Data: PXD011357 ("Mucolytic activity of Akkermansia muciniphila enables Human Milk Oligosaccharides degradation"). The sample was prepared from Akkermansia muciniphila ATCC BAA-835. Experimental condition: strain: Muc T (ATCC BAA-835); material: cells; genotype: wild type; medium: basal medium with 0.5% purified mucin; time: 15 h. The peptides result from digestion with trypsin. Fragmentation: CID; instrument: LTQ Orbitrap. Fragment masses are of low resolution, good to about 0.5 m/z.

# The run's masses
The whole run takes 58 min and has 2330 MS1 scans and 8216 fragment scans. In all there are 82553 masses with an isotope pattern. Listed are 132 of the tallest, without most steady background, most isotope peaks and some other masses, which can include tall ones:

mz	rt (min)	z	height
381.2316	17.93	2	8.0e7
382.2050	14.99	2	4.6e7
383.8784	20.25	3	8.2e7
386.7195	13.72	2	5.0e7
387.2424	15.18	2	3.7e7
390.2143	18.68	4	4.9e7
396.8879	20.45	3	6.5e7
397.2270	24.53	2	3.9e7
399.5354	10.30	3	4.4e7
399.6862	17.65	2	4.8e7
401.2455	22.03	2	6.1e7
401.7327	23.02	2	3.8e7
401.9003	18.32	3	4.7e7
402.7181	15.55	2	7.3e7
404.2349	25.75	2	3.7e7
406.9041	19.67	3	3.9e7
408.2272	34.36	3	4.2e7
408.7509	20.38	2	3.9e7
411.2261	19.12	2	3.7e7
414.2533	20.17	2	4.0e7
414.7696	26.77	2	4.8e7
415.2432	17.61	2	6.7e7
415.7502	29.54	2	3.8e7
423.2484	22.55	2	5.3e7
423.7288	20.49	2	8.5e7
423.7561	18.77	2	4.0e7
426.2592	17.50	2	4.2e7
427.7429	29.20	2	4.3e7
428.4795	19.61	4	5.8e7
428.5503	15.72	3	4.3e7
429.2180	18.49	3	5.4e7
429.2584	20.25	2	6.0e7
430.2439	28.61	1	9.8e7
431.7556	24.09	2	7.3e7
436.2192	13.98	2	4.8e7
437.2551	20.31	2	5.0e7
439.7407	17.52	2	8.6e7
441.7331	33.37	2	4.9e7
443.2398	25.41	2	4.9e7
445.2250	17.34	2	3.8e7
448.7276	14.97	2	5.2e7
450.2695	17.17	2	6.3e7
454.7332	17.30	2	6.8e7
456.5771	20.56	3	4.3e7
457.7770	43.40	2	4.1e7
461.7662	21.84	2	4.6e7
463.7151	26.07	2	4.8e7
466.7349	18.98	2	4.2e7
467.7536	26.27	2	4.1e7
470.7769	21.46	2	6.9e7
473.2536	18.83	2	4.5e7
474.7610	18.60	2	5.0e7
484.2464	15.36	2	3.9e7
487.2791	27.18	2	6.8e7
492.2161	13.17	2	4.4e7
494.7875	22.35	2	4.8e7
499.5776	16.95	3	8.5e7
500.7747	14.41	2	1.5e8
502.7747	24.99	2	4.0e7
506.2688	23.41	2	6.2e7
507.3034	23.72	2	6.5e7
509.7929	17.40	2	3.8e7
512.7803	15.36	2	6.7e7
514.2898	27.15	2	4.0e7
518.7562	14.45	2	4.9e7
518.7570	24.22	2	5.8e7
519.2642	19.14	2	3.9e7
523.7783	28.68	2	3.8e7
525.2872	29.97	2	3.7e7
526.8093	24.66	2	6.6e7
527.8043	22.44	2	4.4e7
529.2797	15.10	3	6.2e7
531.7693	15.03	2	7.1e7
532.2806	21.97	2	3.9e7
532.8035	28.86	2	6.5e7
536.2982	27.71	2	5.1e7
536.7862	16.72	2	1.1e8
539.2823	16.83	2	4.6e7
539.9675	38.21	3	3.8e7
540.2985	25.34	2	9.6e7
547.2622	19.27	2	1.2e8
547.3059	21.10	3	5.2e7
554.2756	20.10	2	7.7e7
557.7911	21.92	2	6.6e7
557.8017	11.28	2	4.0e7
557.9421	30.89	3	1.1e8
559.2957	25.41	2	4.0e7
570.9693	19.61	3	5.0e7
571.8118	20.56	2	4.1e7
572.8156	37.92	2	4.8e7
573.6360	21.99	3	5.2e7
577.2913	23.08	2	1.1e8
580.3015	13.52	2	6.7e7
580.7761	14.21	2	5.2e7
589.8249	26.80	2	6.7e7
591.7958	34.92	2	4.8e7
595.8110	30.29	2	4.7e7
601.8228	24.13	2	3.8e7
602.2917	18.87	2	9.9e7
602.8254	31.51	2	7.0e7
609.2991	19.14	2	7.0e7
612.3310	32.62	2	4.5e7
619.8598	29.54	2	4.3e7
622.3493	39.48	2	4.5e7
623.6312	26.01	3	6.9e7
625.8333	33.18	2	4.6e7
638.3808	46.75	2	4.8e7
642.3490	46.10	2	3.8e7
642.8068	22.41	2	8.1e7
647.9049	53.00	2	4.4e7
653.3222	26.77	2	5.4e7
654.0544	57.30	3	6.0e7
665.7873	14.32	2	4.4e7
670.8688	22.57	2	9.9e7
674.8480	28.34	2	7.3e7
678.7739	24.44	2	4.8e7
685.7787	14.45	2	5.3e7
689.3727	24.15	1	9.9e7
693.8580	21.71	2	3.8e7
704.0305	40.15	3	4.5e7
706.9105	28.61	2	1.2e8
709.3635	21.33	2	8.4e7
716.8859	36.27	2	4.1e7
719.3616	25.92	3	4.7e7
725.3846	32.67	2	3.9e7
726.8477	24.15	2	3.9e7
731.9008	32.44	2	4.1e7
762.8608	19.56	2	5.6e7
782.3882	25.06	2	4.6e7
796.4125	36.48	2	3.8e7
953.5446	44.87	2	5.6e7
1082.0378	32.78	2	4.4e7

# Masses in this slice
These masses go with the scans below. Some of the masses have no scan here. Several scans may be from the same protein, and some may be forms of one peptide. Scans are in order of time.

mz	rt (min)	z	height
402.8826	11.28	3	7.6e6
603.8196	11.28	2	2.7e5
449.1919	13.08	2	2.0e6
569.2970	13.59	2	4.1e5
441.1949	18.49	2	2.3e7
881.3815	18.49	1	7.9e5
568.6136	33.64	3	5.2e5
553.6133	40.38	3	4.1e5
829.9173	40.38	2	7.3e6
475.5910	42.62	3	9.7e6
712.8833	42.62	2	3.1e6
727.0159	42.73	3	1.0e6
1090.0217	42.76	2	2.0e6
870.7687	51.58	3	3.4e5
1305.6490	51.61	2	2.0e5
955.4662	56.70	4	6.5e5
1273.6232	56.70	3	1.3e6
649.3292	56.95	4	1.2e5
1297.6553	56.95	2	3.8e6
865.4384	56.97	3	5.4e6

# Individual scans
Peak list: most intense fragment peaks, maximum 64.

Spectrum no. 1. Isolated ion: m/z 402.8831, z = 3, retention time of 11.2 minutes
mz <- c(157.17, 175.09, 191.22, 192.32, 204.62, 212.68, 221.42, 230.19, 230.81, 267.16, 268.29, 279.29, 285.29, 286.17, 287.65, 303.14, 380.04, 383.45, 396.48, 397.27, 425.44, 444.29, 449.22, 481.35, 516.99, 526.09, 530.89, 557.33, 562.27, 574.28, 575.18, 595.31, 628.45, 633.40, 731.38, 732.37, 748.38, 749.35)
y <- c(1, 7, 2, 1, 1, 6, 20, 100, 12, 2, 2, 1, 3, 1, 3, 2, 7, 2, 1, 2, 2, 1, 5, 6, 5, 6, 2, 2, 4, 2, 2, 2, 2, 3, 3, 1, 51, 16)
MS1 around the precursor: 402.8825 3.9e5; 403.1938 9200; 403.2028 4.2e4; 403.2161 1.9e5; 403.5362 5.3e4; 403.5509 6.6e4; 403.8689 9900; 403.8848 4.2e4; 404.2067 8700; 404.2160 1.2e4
Best candidate: RYELADQRR (prob. 99%)
Identified fragments: y1+ = 175.09; y3++ = 230.19; y4++ = 287.65; b3+ = 449.22; y4-NH3+ = 557.33; b4+ = 562.27; y4+ = 574.28; b5+ = 633.40; b6-NH3+ = 731.38; b6-NH3+ isotope = 732.37; b6+ = 748.38; b6+ isotope = 749.35

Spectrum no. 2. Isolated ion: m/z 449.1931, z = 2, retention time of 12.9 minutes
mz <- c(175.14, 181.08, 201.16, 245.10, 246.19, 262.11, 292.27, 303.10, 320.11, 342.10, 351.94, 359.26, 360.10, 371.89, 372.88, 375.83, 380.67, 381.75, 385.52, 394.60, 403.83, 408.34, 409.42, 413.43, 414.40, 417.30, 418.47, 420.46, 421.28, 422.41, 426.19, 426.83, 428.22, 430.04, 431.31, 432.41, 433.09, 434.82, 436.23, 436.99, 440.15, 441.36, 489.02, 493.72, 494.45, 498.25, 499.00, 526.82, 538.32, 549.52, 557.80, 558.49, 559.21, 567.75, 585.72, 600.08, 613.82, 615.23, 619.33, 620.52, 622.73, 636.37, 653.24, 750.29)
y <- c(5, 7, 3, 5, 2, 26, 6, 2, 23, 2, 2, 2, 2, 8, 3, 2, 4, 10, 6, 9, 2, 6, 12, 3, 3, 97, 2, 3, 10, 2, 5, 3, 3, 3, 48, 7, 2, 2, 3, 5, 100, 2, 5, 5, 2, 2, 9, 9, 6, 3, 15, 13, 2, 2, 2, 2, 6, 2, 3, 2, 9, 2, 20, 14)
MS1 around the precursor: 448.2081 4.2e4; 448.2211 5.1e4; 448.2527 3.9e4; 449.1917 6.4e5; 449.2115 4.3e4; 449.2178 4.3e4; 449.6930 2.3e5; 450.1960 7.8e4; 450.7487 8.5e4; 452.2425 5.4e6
Best candidate: M[+15.9949]PDEFSR (prob. 99%)
Identified fragments: y1+ = 175.14; y2+ = 262.11; y3+ = 409.42; precursor-H2O++ = 440.15; b4+ = 489.02; y4+ = 538.32; y5+ = 653.24; y6+ = 750.29

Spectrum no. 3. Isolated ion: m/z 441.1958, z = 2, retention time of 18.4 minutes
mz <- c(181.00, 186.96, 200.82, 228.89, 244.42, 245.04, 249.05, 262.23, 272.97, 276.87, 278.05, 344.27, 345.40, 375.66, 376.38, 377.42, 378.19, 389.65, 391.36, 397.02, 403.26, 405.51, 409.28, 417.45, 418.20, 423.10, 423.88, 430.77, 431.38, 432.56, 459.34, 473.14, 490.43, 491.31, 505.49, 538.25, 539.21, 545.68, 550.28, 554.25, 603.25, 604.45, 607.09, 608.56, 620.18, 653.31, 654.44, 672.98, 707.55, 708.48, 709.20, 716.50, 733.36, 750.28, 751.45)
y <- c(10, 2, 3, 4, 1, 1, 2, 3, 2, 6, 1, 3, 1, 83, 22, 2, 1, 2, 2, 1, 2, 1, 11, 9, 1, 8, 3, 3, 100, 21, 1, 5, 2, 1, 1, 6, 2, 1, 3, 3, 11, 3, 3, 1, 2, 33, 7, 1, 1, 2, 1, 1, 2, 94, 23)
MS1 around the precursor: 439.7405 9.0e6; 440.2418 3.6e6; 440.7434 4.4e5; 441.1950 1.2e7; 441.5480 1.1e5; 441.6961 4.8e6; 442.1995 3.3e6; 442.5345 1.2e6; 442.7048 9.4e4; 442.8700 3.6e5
Compared with scan 2, the neutral mass is about 15.99 Da lighter. Shared peaks include that scan's y2+, y3+, y4+, y5+ and y6+. Shifted by that mass: scan 2's b4+ to 473.14.
Best candidate: MPDEFSR (prob. 99%)
Identified fragments: y2+ = 262.23; b3+ = 344.27; y6++ = 375.66; y3+ = 409.28; b4+ = 473.14; y4+ = 538.25; y4+ isotope = 539.21; y5+ = 653.31; y5+ isotope = 654.44; y6+ = 750.28; y6+ isotope = 751.45

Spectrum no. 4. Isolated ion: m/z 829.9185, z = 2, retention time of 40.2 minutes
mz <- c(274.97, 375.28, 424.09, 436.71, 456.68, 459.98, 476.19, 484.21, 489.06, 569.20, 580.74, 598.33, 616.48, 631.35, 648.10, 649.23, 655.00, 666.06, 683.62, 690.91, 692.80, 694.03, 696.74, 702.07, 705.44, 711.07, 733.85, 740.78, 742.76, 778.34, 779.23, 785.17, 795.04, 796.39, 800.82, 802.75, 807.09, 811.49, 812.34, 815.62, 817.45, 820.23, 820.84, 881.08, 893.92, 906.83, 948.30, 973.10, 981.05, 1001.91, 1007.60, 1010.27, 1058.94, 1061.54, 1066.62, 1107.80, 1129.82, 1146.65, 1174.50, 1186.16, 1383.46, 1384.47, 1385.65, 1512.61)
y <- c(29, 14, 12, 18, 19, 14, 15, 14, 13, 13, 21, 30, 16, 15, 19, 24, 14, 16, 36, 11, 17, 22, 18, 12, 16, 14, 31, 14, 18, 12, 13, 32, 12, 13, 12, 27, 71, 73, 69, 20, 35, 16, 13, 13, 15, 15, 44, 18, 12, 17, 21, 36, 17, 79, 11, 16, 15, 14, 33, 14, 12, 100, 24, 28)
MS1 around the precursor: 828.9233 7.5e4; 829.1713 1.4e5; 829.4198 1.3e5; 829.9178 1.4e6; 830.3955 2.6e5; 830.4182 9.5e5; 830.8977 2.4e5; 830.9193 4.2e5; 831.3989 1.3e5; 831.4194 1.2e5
Best candidate: NC[+57.0215]PLILLGEC[+57.0215]NLDK (prob. 99%)
Identified fragments: b2+ = 274.97; y4+ = 489.06; b5+ = 598.33; y5+ = 649.23; y12++ = 692.80; y6+ = 778.34; a7+ = 796.39; precursor-H2O++ = 820.84; y8+ = 948.30; y9+ = 1061.54; y10+ = 1174.50; y12+ = 1384.47; y12+ isotope = 1385.65; b13+ = 1512.61

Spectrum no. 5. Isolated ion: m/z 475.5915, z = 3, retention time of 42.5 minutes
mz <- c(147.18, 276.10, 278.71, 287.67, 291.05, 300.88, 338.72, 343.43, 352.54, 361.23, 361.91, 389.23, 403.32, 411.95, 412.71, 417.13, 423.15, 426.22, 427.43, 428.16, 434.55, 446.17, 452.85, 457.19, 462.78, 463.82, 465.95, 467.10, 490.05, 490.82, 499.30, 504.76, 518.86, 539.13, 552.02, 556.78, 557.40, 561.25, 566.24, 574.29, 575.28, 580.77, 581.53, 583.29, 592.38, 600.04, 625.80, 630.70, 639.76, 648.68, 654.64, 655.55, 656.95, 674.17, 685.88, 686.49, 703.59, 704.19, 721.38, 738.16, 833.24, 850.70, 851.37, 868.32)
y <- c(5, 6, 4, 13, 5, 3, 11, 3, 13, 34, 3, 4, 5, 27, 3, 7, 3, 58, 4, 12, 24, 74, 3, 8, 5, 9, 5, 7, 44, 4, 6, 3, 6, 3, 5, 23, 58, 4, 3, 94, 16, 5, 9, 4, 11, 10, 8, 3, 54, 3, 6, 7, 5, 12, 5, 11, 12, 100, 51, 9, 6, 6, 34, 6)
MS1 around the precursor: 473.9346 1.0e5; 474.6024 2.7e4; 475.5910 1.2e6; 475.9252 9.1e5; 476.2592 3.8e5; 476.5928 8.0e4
Best candidate: KIWEFFQGIEK (prob. 99%)
Identified fragments: y1+ = 147.18; y2+ = 276.10; y5++ = 287.67; y6++ = 361.23; y3+ = 389.23; b6++ = 426.22; b3+ = 428.16; y7++ = 434.55; y4+ = 446.17; b7++ = 490.05; y8++ = 499.30; b8++ = 518.86; y5+ = 574.29; y9++ = 592.38; b10++ = 639.76; y10++ = 648.68; b5+ = 704.19; y6+ = 721.38; b6+ = 851.37; y7+ = 868.32

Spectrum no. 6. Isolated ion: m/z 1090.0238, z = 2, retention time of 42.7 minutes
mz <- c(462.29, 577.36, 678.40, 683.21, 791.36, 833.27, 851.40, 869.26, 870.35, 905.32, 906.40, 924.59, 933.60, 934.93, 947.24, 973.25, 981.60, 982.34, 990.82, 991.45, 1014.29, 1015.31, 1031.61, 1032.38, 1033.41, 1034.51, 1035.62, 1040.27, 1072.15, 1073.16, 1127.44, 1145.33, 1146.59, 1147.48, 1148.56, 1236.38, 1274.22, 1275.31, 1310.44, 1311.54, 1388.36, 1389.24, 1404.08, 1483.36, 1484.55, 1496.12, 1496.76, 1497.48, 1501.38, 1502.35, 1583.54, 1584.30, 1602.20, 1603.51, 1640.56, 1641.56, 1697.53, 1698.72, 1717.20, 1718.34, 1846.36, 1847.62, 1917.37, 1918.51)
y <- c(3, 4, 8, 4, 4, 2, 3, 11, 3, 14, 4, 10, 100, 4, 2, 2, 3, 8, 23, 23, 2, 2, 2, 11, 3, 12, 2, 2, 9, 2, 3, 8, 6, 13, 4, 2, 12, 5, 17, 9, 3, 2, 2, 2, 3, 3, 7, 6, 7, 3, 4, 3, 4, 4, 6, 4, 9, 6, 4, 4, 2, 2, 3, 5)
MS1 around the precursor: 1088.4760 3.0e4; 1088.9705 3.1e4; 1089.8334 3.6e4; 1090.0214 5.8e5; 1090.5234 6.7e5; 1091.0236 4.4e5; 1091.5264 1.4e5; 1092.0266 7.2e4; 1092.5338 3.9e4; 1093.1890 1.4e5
Best candidate: VVDPAGGSWYLENLTDEASR (prob. 99%)
Identified fragments: y4+ = 462.29; y5+ = 577.36; y6+ = 678.40; b8+ = 683.21; y7+ = 791.36; b9-H2O+ = 851.40; b9+ = 869.26; b9+ isotope = 870.35; y8+ = 905.32; y8+ isotope = 906.40; y17-H2O++ = 924.59; y17++ = 933.60; y18++ = 990.82; b10-H2O+ = 1014.29; b10-H2O+ isotope = 1015.31; b10+ = 1032.38; b10+ isotope = 1033.41; y9+ = 1034.51; y9+ isotope = 1035.62; b11-H2O+ = 1127.44; b11+ = 1145.33; y10+ = 1147.48; y10+ isotope = 1148.56; b12+ = 1274.22; b12+ isotope = 1275.31; y11+ = 1310.44; y11+ isotope = 1311.54; b13+ = 1388.36; b13+ isotope = 1389.24; b14-NH3+ = 1484.55; y13+ = 1583.54; y14+ = 1640.56; y14+ isotope = 1641.56; y15+ = 1697.53; y15+ isotope = 1698.72; y17-H2O+ = 1847.62

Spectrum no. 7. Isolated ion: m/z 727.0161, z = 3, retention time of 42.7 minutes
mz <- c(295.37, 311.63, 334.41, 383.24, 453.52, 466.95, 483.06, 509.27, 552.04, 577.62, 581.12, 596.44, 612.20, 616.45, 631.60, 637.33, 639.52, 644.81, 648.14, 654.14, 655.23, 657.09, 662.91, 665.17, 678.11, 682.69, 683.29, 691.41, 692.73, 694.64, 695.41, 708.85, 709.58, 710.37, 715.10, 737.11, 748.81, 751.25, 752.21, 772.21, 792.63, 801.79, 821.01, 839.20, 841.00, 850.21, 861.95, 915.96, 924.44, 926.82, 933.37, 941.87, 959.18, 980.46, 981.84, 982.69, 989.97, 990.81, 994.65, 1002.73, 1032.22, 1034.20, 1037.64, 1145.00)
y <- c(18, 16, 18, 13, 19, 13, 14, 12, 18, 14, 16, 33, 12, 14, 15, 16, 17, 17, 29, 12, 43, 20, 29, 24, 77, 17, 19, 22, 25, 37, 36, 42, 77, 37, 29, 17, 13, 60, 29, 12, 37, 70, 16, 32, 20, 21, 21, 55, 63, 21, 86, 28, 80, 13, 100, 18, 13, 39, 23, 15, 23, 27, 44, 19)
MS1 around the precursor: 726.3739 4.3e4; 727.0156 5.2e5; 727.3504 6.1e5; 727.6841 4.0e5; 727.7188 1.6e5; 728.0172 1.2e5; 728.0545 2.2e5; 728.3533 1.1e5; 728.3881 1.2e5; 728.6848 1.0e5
Same neutral mass as scan 6, in a different charge state and at about the same time. Recurring here: that scan's b8+, b10+, y6+, y9+, y17++ and y18++.
Best candidate: VVDPAGGSWYLENLTDEASR (prob. 99%)
Identified fragments: b8-H2O+ = 665.17; y6+ = 678.11; b8+ = 683.29; b13++ = 694.64; y12++ = 748.81; b14++ = 751.25; y13++ = 792.63; b15++ = 801.79; y14++ = 821.01; y17++ = 933.37; b18++ = 959.18; y18++ = 990.81; b19++ = 1002.73; b10+ = 1032.22; y9+ = 1034.20

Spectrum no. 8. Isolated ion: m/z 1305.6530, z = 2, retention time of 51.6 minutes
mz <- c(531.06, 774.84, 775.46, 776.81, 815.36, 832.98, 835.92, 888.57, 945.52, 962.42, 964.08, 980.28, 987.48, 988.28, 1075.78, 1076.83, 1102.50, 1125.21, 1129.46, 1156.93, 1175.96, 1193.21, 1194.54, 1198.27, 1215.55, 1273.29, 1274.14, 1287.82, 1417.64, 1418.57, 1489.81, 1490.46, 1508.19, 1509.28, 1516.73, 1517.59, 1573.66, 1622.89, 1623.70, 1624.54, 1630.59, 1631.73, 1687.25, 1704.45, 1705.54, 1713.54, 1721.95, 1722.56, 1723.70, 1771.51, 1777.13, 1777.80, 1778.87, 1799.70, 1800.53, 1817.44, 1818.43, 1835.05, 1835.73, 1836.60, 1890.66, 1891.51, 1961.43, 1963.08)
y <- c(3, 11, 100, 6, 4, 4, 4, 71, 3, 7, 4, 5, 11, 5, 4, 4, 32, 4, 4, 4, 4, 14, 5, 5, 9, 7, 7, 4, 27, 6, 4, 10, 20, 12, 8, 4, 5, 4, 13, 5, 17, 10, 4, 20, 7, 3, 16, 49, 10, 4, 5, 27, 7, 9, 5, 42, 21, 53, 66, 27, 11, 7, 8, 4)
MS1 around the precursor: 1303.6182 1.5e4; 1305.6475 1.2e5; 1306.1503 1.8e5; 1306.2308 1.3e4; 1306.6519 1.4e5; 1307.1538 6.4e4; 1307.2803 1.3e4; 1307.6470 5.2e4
Best candidate: GSAQAFSAIM[+15.9949]GGVDSIDVLPFDAAVR (prob. 99%)
Identified fragments: y5+ = 531.06; y7+ = 775.46; b9-H2O+ = 815.36; y8+ = 888.57; b10-H2O+ = 962.42; b10+ = 980.28; y9+ = 987.48; y9+ isotope = 988.28; y10+ = 1102.50; b13+ = 1193.21; y23++ = 1198.27; y11+ = 1215.55; y13+ = 1417.64; y13+ isotope = 1418.57; b16-H2O+ = 1490.46; y14+ = 1516.73; y14+ isotope = 1517.59; y15+ = 1573.66; b17+ = 1623.70; b17+ isotope = 1624.54; y16+ = 1630.59; y16+ isotope = 1631.73; b18+ = 1722.56; b18+ isotope = 1723.70; y17+ = 1777.80; y17+ isotope = 1778.87; b19+ = 1835.73; b19+ isotope = 1836.60; y18+ = 1890.66; y18+ isotope = 1891.51

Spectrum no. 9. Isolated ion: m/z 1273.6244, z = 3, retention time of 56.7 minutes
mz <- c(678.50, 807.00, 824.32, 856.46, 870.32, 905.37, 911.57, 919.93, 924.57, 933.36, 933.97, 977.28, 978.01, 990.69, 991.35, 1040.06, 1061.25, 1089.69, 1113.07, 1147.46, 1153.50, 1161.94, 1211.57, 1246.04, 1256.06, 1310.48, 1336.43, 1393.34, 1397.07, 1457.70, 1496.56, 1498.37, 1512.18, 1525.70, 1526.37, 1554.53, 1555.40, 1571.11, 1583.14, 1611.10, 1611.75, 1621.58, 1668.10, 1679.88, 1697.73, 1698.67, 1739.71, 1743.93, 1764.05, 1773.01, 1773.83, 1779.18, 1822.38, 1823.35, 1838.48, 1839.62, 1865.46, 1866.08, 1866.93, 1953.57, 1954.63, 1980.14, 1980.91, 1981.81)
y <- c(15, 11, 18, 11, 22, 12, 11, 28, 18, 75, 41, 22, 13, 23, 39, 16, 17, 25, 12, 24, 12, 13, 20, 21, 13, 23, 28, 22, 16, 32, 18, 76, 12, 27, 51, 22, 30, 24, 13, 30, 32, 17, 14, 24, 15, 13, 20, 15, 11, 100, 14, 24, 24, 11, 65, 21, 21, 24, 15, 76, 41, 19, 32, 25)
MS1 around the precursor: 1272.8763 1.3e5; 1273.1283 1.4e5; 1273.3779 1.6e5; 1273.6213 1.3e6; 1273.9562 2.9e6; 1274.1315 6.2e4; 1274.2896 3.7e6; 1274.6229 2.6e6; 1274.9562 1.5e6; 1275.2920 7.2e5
Relative to scan 6, this peptide measures about 1639.82 Da heavier. Recurring here: scan 6's y8+, y10+, y11+, y15+ and y17++.
Best candidate: NC[+57.0215]PLILLGEC[+57.0215]NLDKVVDPAGGSWYLENLTDEASR (prob. 99%)
Identified fragments: b7+ = 824.32; b15++ = 870.32; y8+ = 905.37; b16++ = 919.93; y17-H2O++ = 924.57; y17++ = 933.36; b17++ = 977.28; y18++ = 991.35; y10+ = 1147.46; b22++ = 1161.94; y22++ = 1211.57; b23-H2O++ = 1246.04; y11+ = 1310.48; b24++ = 1336.43; b25++ = 1393.34; b26++ = 1457.70; y12+ = 1496.56; y27++ = 1498.37; y28++ = 1554.53; b28++ = 1571.11; y29++ = 1611.75; b29++ = 1621.58; y30++ = 1668.10; y15+ = 1697.73; y15+ isotope = 1698.67; b15+ = 1739.71; b31++ = 1743.93; y32++ = 1773.01; b32++ = 1779.18; y18+ = 1980.91; y18+ isotope = 1981.81

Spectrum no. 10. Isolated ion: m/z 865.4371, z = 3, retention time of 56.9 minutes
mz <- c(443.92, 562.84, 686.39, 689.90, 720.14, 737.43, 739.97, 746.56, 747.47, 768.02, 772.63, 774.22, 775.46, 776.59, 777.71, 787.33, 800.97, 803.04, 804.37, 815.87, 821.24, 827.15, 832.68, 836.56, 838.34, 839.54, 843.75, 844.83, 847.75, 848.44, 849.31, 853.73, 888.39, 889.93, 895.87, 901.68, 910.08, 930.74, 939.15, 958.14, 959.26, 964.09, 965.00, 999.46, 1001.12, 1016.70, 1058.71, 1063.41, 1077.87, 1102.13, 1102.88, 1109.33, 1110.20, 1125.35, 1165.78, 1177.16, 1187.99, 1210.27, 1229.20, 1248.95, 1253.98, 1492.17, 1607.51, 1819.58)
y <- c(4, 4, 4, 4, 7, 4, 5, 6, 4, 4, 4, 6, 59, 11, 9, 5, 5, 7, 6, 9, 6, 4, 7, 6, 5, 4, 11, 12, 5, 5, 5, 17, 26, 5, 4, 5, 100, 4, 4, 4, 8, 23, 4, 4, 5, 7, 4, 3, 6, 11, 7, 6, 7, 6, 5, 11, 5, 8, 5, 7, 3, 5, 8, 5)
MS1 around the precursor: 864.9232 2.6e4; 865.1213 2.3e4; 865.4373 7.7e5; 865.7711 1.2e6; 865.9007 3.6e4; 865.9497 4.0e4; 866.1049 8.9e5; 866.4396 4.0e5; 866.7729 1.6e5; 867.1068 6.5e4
Against scan 8, the neutral mass is about 16.00 Da lighter. The peaks in common include that scan's y7+, y8+ and y10+. Moved by the same mass: scan 8's b10+ to 964.09, b13+ to 1177.16, b17+ to 1607.51, b19+ to 1819.58.
Best candidate: GSAQAFSAIMGGVDSIDVLPFDAAVR (prob. 90%)
Identified fragments: b8+ = 720.14; y7+ = 775.46; y7+ isotope = 776.59; y15++ = 787.33; b17++ = 804.37; y16++ = 815.87; b18-H2O++ = 844.83; b18++ = 853.73; y8+ = 888.39; b19++ = 910.08; b10+ = 964.09; b10+ isotope = 965.00; y10+ = 1102.13; b23++ = 1125.35; b13+ = 1177.16; b17+ = 1607.51; b19+ = 1819.58

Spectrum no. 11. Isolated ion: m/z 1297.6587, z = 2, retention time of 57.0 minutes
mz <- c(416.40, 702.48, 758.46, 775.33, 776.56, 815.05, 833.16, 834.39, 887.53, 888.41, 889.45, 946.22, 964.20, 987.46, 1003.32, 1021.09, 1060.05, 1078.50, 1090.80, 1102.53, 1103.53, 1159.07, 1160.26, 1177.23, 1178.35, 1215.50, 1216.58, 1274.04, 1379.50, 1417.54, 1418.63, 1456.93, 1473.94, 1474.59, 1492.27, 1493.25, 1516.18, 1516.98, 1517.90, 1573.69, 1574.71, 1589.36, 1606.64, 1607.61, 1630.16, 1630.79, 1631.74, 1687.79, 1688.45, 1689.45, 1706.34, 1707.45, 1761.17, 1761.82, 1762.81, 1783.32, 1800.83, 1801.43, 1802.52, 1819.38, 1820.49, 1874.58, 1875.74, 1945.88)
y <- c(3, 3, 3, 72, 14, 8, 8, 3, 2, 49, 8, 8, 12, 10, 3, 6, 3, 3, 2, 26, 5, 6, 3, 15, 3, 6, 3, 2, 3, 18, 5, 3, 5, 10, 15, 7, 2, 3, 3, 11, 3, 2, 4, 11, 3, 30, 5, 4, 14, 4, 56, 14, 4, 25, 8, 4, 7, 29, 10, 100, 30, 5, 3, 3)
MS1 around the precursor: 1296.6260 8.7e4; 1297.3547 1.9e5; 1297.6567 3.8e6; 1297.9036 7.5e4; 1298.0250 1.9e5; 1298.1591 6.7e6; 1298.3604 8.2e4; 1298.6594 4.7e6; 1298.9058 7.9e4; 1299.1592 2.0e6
Same neutral mass as scan 10, at another charge and at about the same time. Recurring here: that scan's b10+, b13+, b17+, y7+, y8+ and y10+.
Best candidate: GSAQAFSAIMGGVDSIDVLPFDAAVR (prob. 99%)
Identified fragments: y7+ = 775.33; b9+ = 833.16; y8+ = 888.41; y8+ isotope = 889.45; b10-H2O+ = 946.22; b10+ = 964.20; y9+ = 987.46; b11-H2O+ = 1003.32; b12+ = 1078.50; y10+ = 1102.53; y10+ isotope = 1103.53; b13+ = 1177.23; b13+ isotope = 1178.35; y11+ = 1215.50; y11+ isotope = 1216.58; b15+ = 1379.50; y13+ = 1417.54; y13+ isotope = 1418.63; b16-H2O+ = 1474.59; y15+ = 1573.69; y15+ isotope = 1574.71; b17+ = 1607.61; y16+ = 1630.79; y16+ isotope = 1631.74; b18-H2O+ = 1688.45; b18-H2O+ isotope = 1689.45; b18+ = 1706.34; b18+ isotope = 1707.45; y17+ = 1761.82; y17+ isotope = 1762.81; y19+ = 1945.88

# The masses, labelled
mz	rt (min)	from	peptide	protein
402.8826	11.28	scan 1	RYELADQRR	Methylmalonyl-CoA mutase (B2UNS9)
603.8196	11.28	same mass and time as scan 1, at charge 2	RYELADQRR	Methylmalonyl-CoA mutase (B2UNS9)
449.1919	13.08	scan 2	M[+15.9949]PDEFSR	Methylmalonyl-CoA mutase (B2UNS9)
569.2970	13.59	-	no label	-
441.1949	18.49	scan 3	MPDEFSR	Methylmalonyl-CoA mutase (B2UNS9)
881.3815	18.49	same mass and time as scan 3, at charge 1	MPDEFSR	Methylmalonyl-CoA mutase (B2UNS9)
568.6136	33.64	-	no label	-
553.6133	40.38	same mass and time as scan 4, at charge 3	NC[+57.0215]PLILLGEC[+57.0215]NLDK	Methylmalonyl-CoA mutase (B2UNS9)
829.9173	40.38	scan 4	NC[+57.0215]PLILLGEC[+57.0215]NLDK	Methylmalonyl-CoA mutase (B2UNS9)
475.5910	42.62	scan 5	KIWEFFQGIEK	Methylmalonyl-CoA mutase (B2UNS9)
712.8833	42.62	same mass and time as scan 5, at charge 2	KIWEFFQGIEK	Methylmalonyl-CoA mutase (B2UNS9)
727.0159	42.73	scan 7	VVDPAGGSWYLENLTDEASR	Methylmalonyl-CoA mutase (B2UNS9)
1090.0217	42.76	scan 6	VVDPAGGSWYLENLTDEASR	Methylmalonyl-CoA mutase (B2UNS9)
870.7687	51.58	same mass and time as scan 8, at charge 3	GSAQAFSAIM[+15.9949]GGVDSIDVLPFDAAVR	Methylmalonyl-CoA mutase (B2UNS9)
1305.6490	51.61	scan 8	GSAQAFSAIM[+15.9949]GGVDSIDVLPFDAAVR	Methylmalonyl-CoA mutase (B2UNS9)
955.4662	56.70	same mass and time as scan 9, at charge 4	NC[+57.0215]PLILLGEC[+57.0215]NLDKVVDPAGGSWYLENLTDEASR	Methylmalonyl-CoA mutase (B2UNS9)
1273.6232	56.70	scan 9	NC[+57.0215]PLILLGEC[+57.0215]NLDKVVDPAGGSWYLENLTDEASR	Methylmalonyl-CoA mutase (B2UNS9)
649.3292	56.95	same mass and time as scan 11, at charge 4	GSAQAFSAIMGGVDSIDVLPFDAAVR	Methylmalonyl-CoA mutase (B2UNS9)
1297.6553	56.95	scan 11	GSAQAFSAIMGGVDSIDVLPFDAAVR	Methylmalonyl-CoA mutase (B2UNS9)
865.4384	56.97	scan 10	GSAQAFSAIMGGVDSIDVLPFDAAVR	Methylmalonyl-CoA mutase (B2UNS9)

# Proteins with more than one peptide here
- Scans 1, 2, 3, 4, 5, 6, 7, 8, 9, 10 and 11: 7 peptides of Methylmalonyl-CoA mutase (Amuc_1984, B2UNS9). These scans cover residues 334-366, 371-415 and 439-447 of its 684 residues.